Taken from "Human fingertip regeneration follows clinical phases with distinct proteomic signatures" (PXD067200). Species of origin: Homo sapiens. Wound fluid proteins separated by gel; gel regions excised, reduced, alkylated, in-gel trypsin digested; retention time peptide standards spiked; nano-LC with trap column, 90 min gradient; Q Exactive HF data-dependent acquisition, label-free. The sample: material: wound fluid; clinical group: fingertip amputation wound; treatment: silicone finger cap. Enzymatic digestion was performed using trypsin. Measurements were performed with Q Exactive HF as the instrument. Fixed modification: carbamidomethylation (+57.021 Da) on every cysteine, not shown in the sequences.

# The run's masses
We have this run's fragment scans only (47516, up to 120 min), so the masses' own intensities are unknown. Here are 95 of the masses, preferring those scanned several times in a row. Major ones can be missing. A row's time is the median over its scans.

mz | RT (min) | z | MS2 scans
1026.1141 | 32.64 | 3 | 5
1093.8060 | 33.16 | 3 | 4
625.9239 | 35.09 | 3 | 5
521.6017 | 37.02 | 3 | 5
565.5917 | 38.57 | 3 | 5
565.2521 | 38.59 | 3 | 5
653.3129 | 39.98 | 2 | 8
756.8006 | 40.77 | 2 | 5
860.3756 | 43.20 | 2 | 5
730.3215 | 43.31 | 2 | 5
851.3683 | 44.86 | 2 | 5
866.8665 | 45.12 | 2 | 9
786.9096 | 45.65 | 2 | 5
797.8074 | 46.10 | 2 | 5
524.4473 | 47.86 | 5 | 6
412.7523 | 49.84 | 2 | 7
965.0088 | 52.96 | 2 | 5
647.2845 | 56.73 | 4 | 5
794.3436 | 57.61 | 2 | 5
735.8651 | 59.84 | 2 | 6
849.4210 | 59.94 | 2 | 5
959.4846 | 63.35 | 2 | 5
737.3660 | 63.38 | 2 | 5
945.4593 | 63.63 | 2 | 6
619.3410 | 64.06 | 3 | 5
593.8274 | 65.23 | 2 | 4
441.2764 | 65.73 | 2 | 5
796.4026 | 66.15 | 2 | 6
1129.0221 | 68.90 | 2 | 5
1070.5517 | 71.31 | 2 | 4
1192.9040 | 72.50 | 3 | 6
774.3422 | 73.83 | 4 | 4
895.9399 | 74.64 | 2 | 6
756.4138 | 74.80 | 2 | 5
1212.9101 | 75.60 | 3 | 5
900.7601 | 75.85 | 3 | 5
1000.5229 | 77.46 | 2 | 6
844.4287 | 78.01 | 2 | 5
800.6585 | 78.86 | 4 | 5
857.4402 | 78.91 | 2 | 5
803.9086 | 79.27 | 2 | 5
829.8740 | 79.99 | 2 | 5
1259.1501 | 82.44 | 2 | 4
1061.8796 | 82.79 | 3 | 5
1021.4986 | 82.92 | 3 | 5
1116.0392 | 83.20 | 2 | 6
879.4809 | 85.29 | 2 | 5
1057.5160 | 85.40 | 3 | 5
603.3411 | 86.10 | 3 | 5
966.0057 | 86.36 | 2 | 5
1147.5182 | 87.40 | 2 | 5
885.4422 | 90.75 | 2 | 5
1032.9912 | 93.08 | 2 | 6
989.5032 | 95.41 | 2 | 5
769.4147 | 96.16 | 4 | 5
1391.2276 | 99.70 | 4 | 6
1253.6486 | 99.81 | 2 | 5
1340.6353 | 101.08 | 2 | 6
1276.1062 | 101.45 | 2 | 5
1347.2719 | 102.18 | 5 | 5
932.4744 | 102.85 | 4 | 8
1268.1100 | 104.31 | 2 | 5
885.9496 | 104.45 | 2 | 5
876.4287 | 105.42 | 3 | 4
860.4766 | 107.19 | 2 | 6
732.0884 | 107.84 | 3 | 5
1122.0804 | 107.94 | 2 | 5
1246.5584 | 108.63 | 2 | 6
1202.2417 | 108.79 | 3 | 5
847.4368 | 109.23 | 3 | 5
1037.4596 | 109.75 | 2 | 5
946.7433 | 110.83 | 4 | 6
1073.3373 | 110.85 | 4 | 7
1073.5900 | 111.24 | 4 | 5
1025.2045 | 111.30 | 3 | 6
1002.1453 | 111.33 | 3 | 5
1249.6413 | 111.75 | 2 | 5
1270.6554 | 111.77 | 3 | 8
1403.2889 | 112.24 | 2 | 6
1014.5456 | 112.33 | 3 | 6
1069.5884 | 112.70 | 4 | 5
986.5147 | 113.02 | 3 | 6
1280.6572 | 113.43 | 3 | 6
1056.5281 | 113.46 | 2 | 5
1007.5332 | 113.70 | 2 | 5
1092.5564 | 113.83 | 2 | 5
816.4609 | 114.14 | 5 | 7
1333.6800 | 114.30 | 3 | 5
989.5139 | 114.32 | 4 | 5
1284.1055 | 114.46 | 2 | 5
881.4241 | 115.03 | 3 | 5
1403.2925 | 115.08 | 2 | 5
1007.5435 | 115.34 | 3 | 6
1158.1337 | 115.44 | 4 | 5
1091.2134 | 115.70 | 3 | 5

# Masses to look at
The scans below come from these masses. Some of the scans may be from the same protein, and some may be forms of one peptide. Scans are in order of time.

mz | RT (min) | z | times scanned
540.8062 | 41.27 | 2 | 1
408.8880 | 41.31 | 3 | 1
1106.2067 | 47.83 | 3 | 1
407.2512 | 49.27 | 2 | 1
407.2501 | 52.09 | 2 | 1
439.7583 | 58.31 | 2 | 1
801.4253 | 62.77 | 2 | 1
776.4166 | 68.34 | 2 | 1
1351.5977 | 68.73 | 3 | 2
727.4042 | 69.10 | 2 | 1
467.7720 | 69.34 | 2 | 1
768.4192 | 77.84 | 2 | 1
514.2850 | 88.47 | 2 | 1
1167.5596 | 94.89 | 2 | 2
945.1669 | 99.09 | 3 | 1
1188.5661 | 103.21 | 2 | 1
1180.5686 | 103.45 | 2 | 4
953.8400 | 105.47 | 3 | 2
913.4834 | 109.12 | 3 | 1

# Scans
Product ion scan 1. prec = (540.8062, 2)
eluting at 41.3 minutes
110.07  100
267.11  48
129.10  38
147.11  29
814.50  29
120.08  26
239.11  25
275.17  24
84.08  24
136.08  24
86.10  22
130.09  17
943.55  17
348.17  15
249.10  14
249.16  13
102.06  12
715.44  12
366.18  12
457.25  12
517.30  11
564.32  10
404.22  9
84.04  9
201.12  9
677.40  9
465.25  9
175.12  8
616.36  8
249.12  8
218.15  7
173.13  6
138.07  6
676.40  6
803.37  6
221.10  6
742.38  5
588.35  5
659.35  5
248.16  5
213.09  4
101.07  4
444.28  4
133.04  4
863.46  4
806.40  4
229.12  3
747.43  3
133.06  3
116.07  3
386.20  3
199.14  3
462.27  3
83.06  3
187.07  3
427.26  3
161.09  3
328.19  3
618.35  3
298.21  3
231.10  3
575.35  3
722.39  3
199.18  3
Leading candidate: [Delta:H(2)C(2)]-LPNNVLQEK
Confidence: 90%
Peak annotations:
ion	m/z
immonium E-H2O	84.04
immonium K-NH3	84.08
immonium L/I	86.10
immonium Q	101.07
immonium E	102.06
y1-H2O	129.10
y1-NH3	130.09
y1	147.11
y3-H2O	386.20
y3	404.22
b4	465.25
y4	517.30
b5	564.32
y5	616.36
b6	677.40

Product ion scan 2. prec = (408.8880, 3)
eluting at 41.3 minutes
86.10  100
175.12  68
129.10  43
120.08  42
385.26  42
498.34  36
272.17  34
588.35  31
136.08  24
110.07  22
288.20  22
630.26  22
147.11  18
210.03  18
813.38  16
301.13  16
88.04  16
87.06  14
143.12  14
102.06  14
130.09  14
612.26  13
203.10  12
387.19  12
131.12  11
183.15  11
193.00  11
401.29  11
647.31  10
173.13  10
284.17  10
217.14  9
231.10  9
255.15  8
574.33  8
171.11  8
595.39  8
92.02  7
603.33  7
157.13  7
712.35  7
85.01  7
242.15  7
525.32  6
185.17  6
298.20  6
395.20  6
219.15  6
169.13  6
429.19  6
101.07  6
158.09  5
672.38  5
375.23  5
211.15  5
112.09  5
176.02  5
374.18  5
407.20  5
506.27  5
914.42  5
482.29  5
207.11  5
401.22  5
Leading candidate: YHQGSGPILPR
Confidence: 99%
Peak annotations:
ion	m/z
immonium L/I	86.10
immonium Q	101.07
immonium H	110.07
immonium R-NH3	112.09
immonium Y	136.08
y1-NH3	158.09
y1	175.12
internal PI-CO	183.15
internal PI	211.15
y2-NH3	255.15
y2	272.17
y5²⁺	298.20
b2	301.13
y3	385.26
b3	429.19
y4	498.34
y5	595.39
b6-H2O	612.26
b6	630.26

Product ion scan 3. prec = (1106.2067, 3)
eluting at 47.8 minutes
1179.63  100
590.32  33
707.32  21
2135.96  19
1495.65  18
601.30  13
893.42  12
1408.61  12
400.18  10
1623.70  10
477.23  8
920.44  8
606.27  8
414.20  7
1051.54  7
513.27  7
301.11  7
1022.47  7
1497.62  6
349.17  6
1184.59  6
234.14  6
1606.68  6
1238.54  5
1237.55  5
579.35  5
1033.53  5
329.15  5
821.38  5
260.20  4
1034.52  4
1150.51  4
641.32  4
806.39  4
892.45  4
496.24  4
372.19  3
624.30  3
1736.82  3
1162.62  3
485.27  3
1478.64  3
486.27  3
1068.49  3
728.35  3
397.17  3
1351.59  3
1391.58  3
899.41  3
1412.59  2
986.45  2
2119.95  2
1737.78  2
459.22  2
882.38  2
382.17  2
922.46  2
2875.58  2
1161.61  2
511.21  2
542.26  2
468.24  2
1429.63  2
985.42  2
Leading candidate: no reliable match

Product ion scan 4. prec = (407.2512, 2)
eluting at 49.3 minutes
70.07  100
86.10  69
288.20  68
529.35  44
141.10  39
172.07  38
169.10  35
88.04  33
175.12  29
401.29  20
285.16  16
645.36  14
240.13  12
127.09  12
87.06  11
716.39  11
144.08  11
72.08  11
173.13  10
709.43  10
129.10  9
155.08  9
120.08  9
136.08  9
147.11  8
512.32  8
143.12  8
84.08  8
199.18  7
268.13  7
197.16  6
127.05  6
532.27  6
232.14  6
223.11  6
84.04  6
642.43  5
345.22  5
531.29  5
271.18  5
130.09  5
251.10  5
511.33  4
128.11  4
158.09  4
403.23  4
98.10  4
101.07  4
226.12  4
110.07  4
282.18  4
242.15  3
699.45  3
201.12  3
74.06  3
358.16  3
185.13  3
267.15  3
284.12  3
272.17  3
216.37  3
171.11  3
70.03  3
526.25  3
Leading candidate: K[Acetyl]AGQVIR
Confidence: 40%
Next best: [Acetyl]-KAGQVIR, probability 10%; QVGQIIR, probability 5%; none of these, probability 45%
Peak annotations for the first candidate:
ion	m/z
immonium V	72.08
immonium Q-NH3	84.04
immonium L/I	86.10
immonium Q	101.07
a1	143.12
y1-NH3	158.09
y1	175.12
b2	242.15
a3	271.18
internal GQV	285.16
y2	288.20

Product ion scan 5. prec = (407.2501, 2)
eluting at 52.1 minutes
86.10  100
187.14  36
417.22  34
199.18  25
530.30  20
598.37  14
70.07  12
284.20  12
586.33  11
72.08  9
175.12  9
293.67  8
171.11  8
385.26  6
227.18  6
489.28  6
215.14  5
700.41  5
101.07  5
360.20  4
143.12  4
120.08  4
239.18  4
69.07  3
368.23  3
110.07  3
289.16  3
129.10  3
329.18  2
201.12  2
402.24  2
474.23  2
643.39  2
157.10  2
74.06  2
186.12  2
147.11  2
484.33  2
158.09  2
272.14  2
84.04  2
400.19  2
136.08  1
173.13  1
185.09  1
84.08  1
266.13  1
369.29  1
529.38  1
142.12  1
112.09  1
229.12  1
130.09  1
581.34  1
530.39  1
Leading candidate: ILLGQNR
Confidence: 55%
Next best: none of these, probability 45%
Peak annotations:
ion	m/z
immonium Q-NH3	84.04
immonium L/I	86.10
immonium Q	101.07
immonium R-NH3	112.09
internal LG-CO	143.12
y1-NH3	158.09
internal LG	171.11
y1	175.12
a2	199.18
b2	227.18
y2-NH3	272.14
internal LLG	284.20
y2	289.16
y3-NH3	400.19
y3	417.22
y6	700.41

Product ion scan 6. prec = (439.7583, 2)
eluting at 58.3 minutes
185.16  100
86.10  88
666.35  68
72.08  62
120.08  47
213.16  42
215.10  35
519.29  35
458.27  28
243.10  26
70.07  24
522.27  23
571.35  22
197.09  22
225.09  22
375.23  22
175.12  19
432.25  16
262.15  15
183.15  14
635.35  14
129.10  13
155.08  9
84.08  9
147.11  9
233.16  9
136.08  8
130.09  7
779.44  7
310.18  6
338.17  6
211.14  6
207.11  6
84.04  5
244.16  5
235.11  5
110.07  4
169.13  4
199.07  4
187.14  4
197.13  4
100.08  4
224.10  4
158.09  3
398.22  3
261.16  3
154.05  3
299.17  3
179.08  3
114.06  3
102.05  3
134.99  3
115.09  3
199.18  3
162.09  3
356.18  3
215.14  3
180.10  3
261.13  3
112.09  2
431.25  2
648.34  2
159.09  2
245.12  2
Leading candidate: VLFSGSLR
Confidence: 95%
Peak annotations:
ion	m/z
immonium V	72.08
immonium L/I	86.10
immonium R-NH3	112.09
immonium F	120.08
y1-NH3	158.09
y1	175.12
a2	185.16
internal FS-CO	207.11
b2	213.16
internal LF-CO	233.16
internal FS	235.11
internal LF	261.16
y3	375.23
prec-NH3²⁺	431.25
y4	432.25
y5	519.29
y6-H2O	648.34
y6	666.35
y7	779.44

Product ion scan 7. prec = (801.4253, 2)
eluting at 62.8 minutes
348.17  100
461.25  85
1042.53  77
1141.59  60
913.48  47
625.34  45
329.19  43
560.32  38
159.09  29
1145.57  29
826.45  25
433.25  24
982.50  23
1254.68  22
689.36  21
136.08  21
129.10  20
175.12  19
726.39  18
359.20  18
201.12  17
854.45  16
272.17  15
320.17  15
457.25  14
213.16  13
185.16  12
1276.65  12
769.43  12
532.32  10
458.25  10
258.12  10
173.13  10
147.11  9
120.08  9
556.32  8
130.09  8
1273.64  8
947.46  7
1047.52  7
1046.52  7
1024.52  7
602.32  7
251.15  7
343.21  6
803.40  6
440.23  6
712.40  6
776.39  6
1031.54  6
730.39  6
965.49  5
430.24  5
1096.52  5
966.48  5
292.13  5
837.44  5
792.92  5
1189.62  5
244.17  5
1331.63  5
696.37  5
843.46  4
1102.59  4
Leading candidate: not identified

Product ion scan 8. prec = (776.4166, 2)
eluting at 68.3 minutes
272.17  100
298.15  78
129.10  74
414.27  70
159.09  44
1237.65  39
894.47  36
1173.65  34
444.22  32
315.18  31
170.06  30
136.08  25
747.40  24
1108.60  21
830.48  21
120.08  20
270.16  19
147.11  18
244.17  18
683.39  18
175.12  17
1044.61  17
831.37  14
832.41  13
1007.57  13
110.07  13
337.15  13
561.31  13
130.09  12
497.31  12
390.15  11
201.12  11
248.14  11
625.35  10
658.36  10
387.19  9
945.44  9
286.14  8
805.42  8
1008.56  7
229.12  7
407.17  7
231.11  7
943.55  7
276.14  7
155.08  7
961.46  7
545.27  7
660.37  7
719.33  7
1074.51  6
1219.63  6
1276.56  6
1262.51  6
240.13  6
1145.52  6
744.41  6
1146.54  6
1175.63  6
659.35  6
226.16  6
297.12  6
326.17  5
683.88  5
Leading candidate: WKETLFSVM[Oxidation]PGLK
Confidence: 99%
Peak annotations:
ion	m/z
immonium F	120.08
y1-H2O	129.10
y1-NH3	130.09
y1	147.11
internal PG	155.08
immonium W	159.09
b2-NH3	298.15
b2	315.18
y4	414.27
b3	444.22
y5-CH4SO	497.31
b4	545.27
y5	561.31
b5	658.36
y6	660.37
prec-CH4SO²⁺	744.41
y7	747.40
b6	805.42
y8-CH4SO	830.48
y8	894.47
y9	1007.57
y10-CH4SO	1044.61
y10	1108.60
y11-CH4SO	1173.65
y11-H2O	1219.63
y11	1237.65

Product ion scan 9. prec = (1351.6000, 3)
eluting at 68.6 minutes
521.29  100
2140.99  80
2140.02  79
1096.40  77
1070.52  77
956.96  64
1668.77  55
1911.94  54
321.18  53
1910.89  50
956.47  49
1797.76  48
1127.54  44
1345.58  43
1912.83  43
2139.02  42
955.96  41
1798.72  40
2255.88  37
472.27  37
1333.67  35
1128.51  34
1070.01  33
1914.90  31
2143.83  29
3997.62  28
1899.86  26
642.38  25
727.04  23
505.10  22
Leading candidate: VGPDTERIYDDDFFQN[Deamidated]LDGVANALDNVDARMYMDR isolated at M+1
Confidence: 35%
Next best: none of these, probability 65%
Peak annotations:
ion	m/z
y17²⁺	955.96
y19²⁺	1070.01
y19²⁺ M+1	1070.52
y20²⁺	1127.54
y32²⁺	1899.86
y19	2139.02
y19 M+1	2140.02

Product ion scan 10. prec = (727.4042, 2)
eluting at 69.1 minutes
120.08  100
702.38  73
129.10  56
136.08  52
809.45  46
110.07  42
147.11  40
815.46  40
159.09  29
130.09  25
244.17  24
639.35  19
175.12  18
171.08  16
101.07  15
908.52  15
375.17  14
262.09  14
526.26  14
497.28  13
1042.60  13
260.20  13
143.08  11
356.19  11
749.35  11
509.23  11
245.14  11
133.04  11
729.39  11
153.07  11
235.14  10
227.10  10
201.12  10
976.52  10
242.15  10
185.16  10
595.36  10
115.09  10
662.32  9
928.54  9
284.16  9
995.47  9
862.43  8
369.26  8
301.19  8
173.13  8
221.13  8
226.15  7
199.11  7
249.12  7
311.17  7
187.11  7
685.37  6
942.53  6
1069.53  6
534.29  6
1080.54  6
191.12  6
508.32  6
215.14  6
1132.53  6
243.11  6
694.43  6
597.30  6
Leading candidate: [Acetyl]-GALQNIIPASTGAAK
Confidence: 85%
Next best: none of these, probability 15%
Peak annotations:
ion	m/z
immonium Q	101.07
y1-H2O	129.10
y1-NH3	130.09
a2	143.08
y1	147.11
b2-H2O	153.07
b2	171.08
y2-NH3	201.12
b3	284.16
internal LQN	356.19
b5-NH3	509.23
b5	526.26
y6	534.29
b6	639.35
y8	702.38
y9	815.46
y10	928.54
y11	1042.60

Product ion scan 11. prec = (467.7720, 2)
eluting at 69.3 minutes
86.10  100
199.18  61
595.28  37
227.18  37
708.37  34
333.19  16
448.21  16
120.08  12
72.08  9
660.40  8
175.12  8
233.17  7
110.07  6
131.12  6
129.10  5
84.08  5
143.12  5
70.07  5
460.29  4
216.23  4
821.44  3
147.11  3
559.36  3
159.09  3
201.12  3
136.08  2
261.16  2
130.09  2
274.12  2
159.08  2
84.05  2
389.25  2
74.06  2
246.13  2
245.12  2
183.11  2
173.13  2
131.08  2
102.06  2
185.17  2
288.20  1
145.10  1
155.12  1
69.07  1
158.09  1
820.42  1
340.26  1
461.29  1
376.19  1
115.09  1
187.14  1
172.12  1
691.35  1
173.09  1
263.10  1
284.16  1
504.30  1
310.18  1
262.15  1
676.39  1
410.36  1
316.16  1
Leading candidate: LLLS[Formyl]FWK
Confidence: 85%
Next best: none of these, probability 15%
Peak annotations:
ion	m/z
immonium K-NH3	84.08
immonium L/I	86.10
immonium F	120.08
y1-H2O	129.10
y1-NH3	130.09
y1	147.11
immonium W	159.09
a2	199.18
b2	227.18
internal S[Formyl]F	263.10
y2-NH3	316.16
y2	333.19
b3	340.26
internal LS[Formyl]F	376.19
y4	595.28
y5-NH3	691.35
y5	708.37
y6	821.44

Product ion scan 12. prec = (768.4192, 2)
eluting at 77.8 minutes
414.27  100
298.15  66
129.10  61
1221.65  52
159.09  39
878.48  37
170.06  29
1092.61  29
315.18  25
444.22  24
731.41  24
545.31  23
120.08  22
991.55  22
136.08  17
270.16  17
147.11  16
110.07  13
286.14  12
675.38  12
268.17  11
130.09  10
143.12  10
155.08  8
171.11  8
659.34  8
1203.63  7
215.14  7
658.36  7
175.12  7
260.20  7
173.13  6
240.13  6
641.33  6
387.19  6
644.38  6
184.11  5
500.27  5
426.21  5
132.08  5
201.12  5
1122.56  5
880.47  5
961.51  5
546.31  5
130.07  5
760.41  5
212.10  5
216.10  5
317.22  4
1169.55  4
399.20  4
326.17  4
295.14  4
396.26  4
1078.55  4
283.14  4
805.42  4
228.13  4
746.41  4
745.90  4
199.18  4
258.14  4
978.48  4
Relative to scan 8, the neutral mass is about 15.99 Da lighter. The peaks in common include scan 8's b2, b3, b5, b6, y1 and y4. Moved by the same mass: scan 8's y5 to 545.31, y6 to 644.38, y7 to 731.41, y8 to 878.48, y10 to 1092.61.
Leading candidate: WKETLFSVMPGLK
Confidence: 99%
Peak annotations:
ion	m/z
immonium F	120.08
y1-H2O	129.10
y1-NH3	130.09
internal GL-CO	143.12
y1	147.11
internal PG	155.08
immonium W	159.09
internal GL	171.11
internal TL	215.14
internal KE-H2O	240.13
internal KE	258.14
y2	260.20
internal PGL	268.17
b2-NH3	298.15
b2	315.18
y3	317.22
y4-H2O	396.26
internal MPGL	399.20
y4	414.27
b3-H2O	426.21
b3	444.22
y5	545.31
b5-NH3	641.33
y6	644.38
b5	658.36
y12²⁺	675.38
y7	731.41
b6	805.42
y8	878.48
y10	1092.61
b9	1122.56
y11-H2O	1203.63
y11	1221.65

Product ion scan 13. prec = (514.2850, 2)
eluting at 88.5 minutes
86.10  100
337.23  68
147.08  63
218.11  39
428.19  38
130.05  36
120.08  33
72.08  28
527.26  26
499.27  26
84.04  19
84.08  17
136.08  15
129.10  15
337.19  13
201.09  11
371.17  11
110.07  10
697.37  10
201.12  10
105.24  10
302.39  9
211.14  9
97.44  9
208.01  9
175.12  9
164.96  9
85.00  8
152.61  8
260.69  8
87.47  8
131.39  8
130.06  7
Leading candidate: [Delta:H(2)C(2)]-LACGVIGIAQ
Confidence: 90%
Peak annotations:
ion	m/z
immonium V	72.08
immonium Q-NH3	84.04
immonium L/I	86.10
y1-NH3	130.05
y1	147.08
y2-NH3	201.09
b2	211.14
y2	218.11
b3	371.17
b4	428.19
a5	499.27
b5	527.26
b7	697.37

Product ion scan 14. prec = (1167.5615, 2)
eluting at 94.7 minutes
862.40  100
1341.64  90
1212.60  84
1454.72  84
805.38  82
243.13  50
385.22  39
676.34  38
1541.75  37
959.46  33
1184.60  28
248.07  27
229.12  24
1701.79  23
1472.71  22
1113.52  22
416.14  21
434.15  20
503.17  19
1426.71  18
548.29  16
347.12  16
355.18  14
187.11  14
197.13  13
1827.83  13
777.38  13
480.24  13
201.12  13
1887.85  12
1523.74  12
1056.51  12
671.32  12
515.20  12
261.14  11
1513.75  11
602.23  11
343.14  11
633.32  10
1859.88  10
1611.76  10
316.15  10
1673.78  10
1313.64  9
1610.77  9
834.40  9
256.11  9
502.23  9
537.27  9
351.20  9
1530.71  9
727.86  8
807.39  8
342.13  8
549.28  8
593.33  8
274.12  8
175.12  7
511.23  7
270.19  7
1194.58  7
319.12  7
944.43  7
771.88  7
Leading candidate: RLDYQEGPPGVEISCWSVEL
Confidence: 99%
Peak annotations:
ion	m/z
internal SV	187.11
internal IS	201.12
internal LD	229.12
y2-H2O	243.13
internal SC	248.07
internal WS-H2O	256.11
y2	261.14
b2	270.19
internal WS	274.12
internal SVE	316.15
internal CW-CO	319.12
internal CW	347.12
internal PPGV	351.20
b3	385.22
internal SCW-H2O	416.14
internal SCW	434.15
internal PPGVE	480.24
internal WSVE	502.23
b4	548.29
internal PPGVEI	593.33
y5	633.32
b12²⁺	671.32
b5	676.34
b13²⁺	727.86
b6	805.38
b7	862.40
b16²⁺	944.43
b8	959.46
b9	1056.51
b10	1113.52
a11	1184.60
b11-H2O	1194.58
b11	1212.60
a12	1313.64
b12	1341.64
b13	1454.72
y13	1472.71
a14	1513.75
b14-H2O	1523.74
b14	1541.75
a15	1673.78
b15	1701.79
a16	1859.88
b16	1887.85

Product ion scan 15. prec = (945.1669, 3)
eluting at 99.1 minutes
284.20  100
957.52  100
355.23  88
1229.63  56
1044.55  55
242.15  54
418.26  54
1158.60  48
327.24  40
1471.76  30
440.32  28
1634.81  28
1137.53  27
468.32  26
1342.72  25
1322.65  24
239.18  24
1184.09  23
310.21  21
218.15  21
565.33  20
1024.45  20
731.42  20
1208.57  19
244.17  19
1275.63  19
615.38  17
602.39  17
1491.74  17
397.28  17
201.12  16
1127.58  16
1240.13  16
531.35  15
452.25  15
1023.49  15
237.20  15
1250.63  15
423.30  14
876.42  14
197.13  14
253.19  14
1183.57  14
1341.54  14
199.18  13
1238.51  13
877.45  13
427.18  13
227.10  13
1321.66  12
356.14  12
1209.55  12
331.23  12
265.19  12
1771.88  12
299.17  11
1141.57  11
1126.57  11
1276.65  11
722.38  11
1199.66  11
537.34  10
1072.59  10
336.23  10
Leading candidate: LGLALNFSVFHYEIANSPEEAISLAK
Confidence: 99%
Peak annotations:
ion	m/z
y2-NH3	201.12
y2	218.15
internal PE	227.10
internal GLA	242.15
b3	284.20
internal ALN	299.17
a4	327.24
y3	331.23
b4	355.23
internal PEE	356.14
y4	418.26
internal PEEA	427.18
a5	440.32
b5	468.32
y5	531.35
b6-NH3	565.33
y6	602.39
y7	731.42
y16-H2O²⁺	877.45
y9	957.52
y10	1044.55
y20²⁺	1126.57
y11-NH3	1141.57
y11	1158.60
y21²⁺	1183.57
y21²⁺ M+1	1184.09
b11	1199.66
y12	1229.63
y22²⁺	1240.13
y23²⁺	1275.63
y13	1342.72
y14	1471.76
b13	1491.74
y15	1634.81
y16	1771.88

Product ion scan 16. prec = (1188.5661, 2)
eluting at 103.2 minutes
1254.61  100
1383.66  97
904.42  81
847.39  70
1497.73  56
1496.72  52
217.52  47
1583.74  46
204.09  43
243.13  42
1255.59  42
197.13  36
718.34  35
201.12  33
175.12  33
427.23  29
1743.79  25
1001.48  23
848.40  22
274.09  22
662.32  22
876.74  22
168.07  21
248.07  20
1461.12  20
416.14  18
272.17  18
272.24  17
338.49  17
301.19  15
Compared with scan 14, this peptide measures about 42.01 Da heavier. Moved by the same mass: scan 14's b3 to 427.23, b5 to 718.34, b6 to 847.39, b7 to 904.42, b8 to 1001.48.
Leading candidate: [Acetyl]-RLDYQEGPPGVEISCWSVEL
Confidence: 85%
Next best: none of these, probability 15%
Peak annotations:
ion	m/z
internal IS	201.12
y2-H2O	243.13
internal SC	248.07
b3	427.23
b5	718.34
b6	847.39
b7	904.42
b8	1001.48
b11	1254.61
b12	1383.66
b13	1496.72
b13 M+1	1497.73
b14	1583.74
b15	1743.79

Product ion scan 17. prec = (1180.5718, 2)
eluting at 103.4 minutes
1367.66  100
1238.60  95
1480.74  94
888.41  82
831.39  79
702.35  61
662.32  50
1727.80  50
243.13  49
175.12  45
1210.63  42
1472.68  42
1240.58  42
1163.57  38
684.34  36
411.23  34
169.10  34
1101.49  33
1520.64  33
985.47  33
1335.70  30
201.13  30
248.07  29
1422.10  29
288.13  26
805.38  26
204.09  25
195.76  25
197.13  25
Leading candidate: [Delta:H(2)C(2)]-RLDYQEGPPGVEISCWSVEL
Confidence: 35%
Next best: none of these, probability 65%
Peak annotations:
ion	m/z
y2-H2O	243.13
b5	702.35
b6	831.39
b7	888.41
b8	985.47
b11	1238.60
b12	1367.66
b13	1480.74
b15	1727.80

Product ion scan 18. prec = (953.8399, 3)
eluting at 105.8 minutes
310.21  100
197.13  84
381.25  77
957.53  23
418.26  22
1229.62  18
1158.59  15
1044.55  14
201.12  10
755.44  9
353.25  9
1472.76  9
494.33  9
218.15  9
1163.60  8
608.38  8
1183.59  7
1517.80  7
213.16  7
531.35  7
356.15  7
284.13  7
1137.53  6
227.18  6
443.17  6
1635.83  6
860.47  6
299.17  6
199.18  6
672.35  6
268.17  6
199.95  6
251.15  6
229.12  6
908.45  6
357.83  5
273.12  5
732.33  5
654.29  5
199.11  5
Compared with scan 15, the neutral mass is about 26.02 Da heavier. Recurring here: that scan's y2, y4, y5, y9, y10, y11, y12 and y21²⁺. Shifted by that mass: scan 15's b3 to 310.21, b4 to 381.25, b5 to 494.33.
Leading candidate: [Delta:H(2)C(2)]-LGLALNFSVFHYEIANSPEEAISLAK
Confidence: 90%
Peak annotations:
ion	m/z
b2	197.13
y2-NH3	201.12
y2	218.15
internal ANS	273.12
b3	310.21
a4	353.25
b4	381.25
y4	418.26
b5	494.33
y5	531.35
b6	608.38
b7	755.44
y8	860.47
y9	957.53
y10	1044.55
y11	1158.59
y21²⁺	1183.59
y12	1229.62
b13	1517.80

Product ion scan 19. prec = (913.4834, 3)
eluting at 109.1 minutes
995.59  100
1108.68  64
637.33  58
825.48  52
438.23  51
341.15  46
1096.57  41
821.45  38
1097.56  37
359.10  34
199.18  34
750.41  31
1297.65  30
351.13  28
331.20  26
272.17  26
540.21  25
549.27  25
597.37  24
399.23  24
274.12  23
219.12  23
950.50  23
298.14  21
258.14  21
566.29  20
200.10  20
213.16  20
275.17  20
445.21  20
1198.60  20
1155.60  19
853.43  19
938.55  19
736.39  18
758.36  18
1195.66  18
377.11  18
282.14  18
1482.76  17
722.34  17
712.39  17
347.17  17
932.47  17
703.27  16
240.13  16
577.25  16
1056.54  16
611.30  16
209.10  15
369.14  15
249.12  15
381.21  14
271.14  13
Leading candidate: [Acetyl]-EKVETELQGVCDTVLGLLDSHLIK
Confidence: 25%
Next best: EK[Acetyl]VETELQGVCDTVLGLLDSHLIK, probability 5%; none of these, probability 70%
Localization is not certain.
Peak annotations for the first candidate:
ion	m/z
b2-H2O	282.14
internal CDT-H2O	359.10
internal CDT	377.11
b3-H2O	381.21
b3	399.23
y5	597.37
b5-H2O	611.30
y6	712.39
b6	758.36
y7	825.48
b7-H2O	853.43
y8	938.55
y9	995.59
b9	1056.54
y20-NH3²⁺	1097.56
y10	1108.68
b10	1155.60

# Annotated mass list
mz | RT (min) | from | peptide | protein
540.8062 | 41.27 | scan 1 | [Delta:H(2)C(2)]-LPNNVLQEK | AFM
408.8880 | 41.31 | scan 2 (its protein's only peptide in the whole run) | YHQGSGPILPR | KLK10 (rests on one peptide)
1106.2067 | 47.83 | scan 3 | unlabelled | -
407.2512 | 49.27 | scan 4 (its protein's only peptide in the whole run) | K[Acetyl]AGQVIR (only a guess) | GDI1, if the peptide is right (rests on one peptide)
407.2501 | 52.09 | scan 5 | ILLGQNR (uncertain) | -
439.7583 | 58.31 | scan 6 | VLFSGSLR | CTHRC1 (or a close relative)
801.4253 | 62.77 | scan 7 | unlabelled | -
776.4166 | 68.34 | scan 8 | WKETLFSVM[Oxidation]PGLK | ITIH4
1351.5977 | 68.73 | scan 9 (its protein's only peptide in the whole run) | VGPDTERIYDDDFFQN[Deamidated]LDGVANALDNVDARMYMDR isolated at M+1 (only a guess) | UBA1, if the peptide is right (rests on one peptide)
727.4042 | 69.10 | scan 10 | [Acetyl]-GALQNIIPASTGAAK | GAPDH
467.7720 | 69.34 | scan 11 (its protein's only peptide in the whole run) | LLLS[Formyl]FWK | PLD5 (rests on one peptide)
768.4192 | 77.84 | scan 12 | WKETLFSVMPGLK | ITIH4
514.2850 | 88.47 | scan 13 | [Delta:H(2)C(2)]-LACGVIGIAQ | SOD1
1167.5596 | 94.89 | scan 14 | RLDYQEGPPGVEISCWSVEL | ITIH4
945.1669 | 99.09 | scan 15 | LGLALNFSVFHYEIANSPEEAISLAK | SFN
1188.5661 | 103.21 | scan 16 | [Acetyl]-RLDYQEGPPGVEISCWSVEL | ITIH4
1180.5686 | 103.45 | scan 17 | [Delta:H(2)C(2)]-RLDYQEGPPGVEISCWSVEL (only a guess) | ITIH4, if the peptide is right
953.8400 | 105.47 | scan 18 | [Delta:H(2)C(2)]-LGLALNFSVFHYEIANSPEEAISLAK | SFN
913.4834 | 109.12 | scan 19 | [Acetyl]-EKVETELQGVCDTVLGLLDSHLIK (only a guess) | SFN, if the peptide is right

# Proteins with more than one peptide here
- Scans 8, 12, 14 and 16: 2 peptides of Inter-alpha-trypsin inhibitor heavy chain H4 (ITIH4, Q14624). These scans cover residues 814-826 and 911-930 of its 930 residues. Scan 17 may belong here too.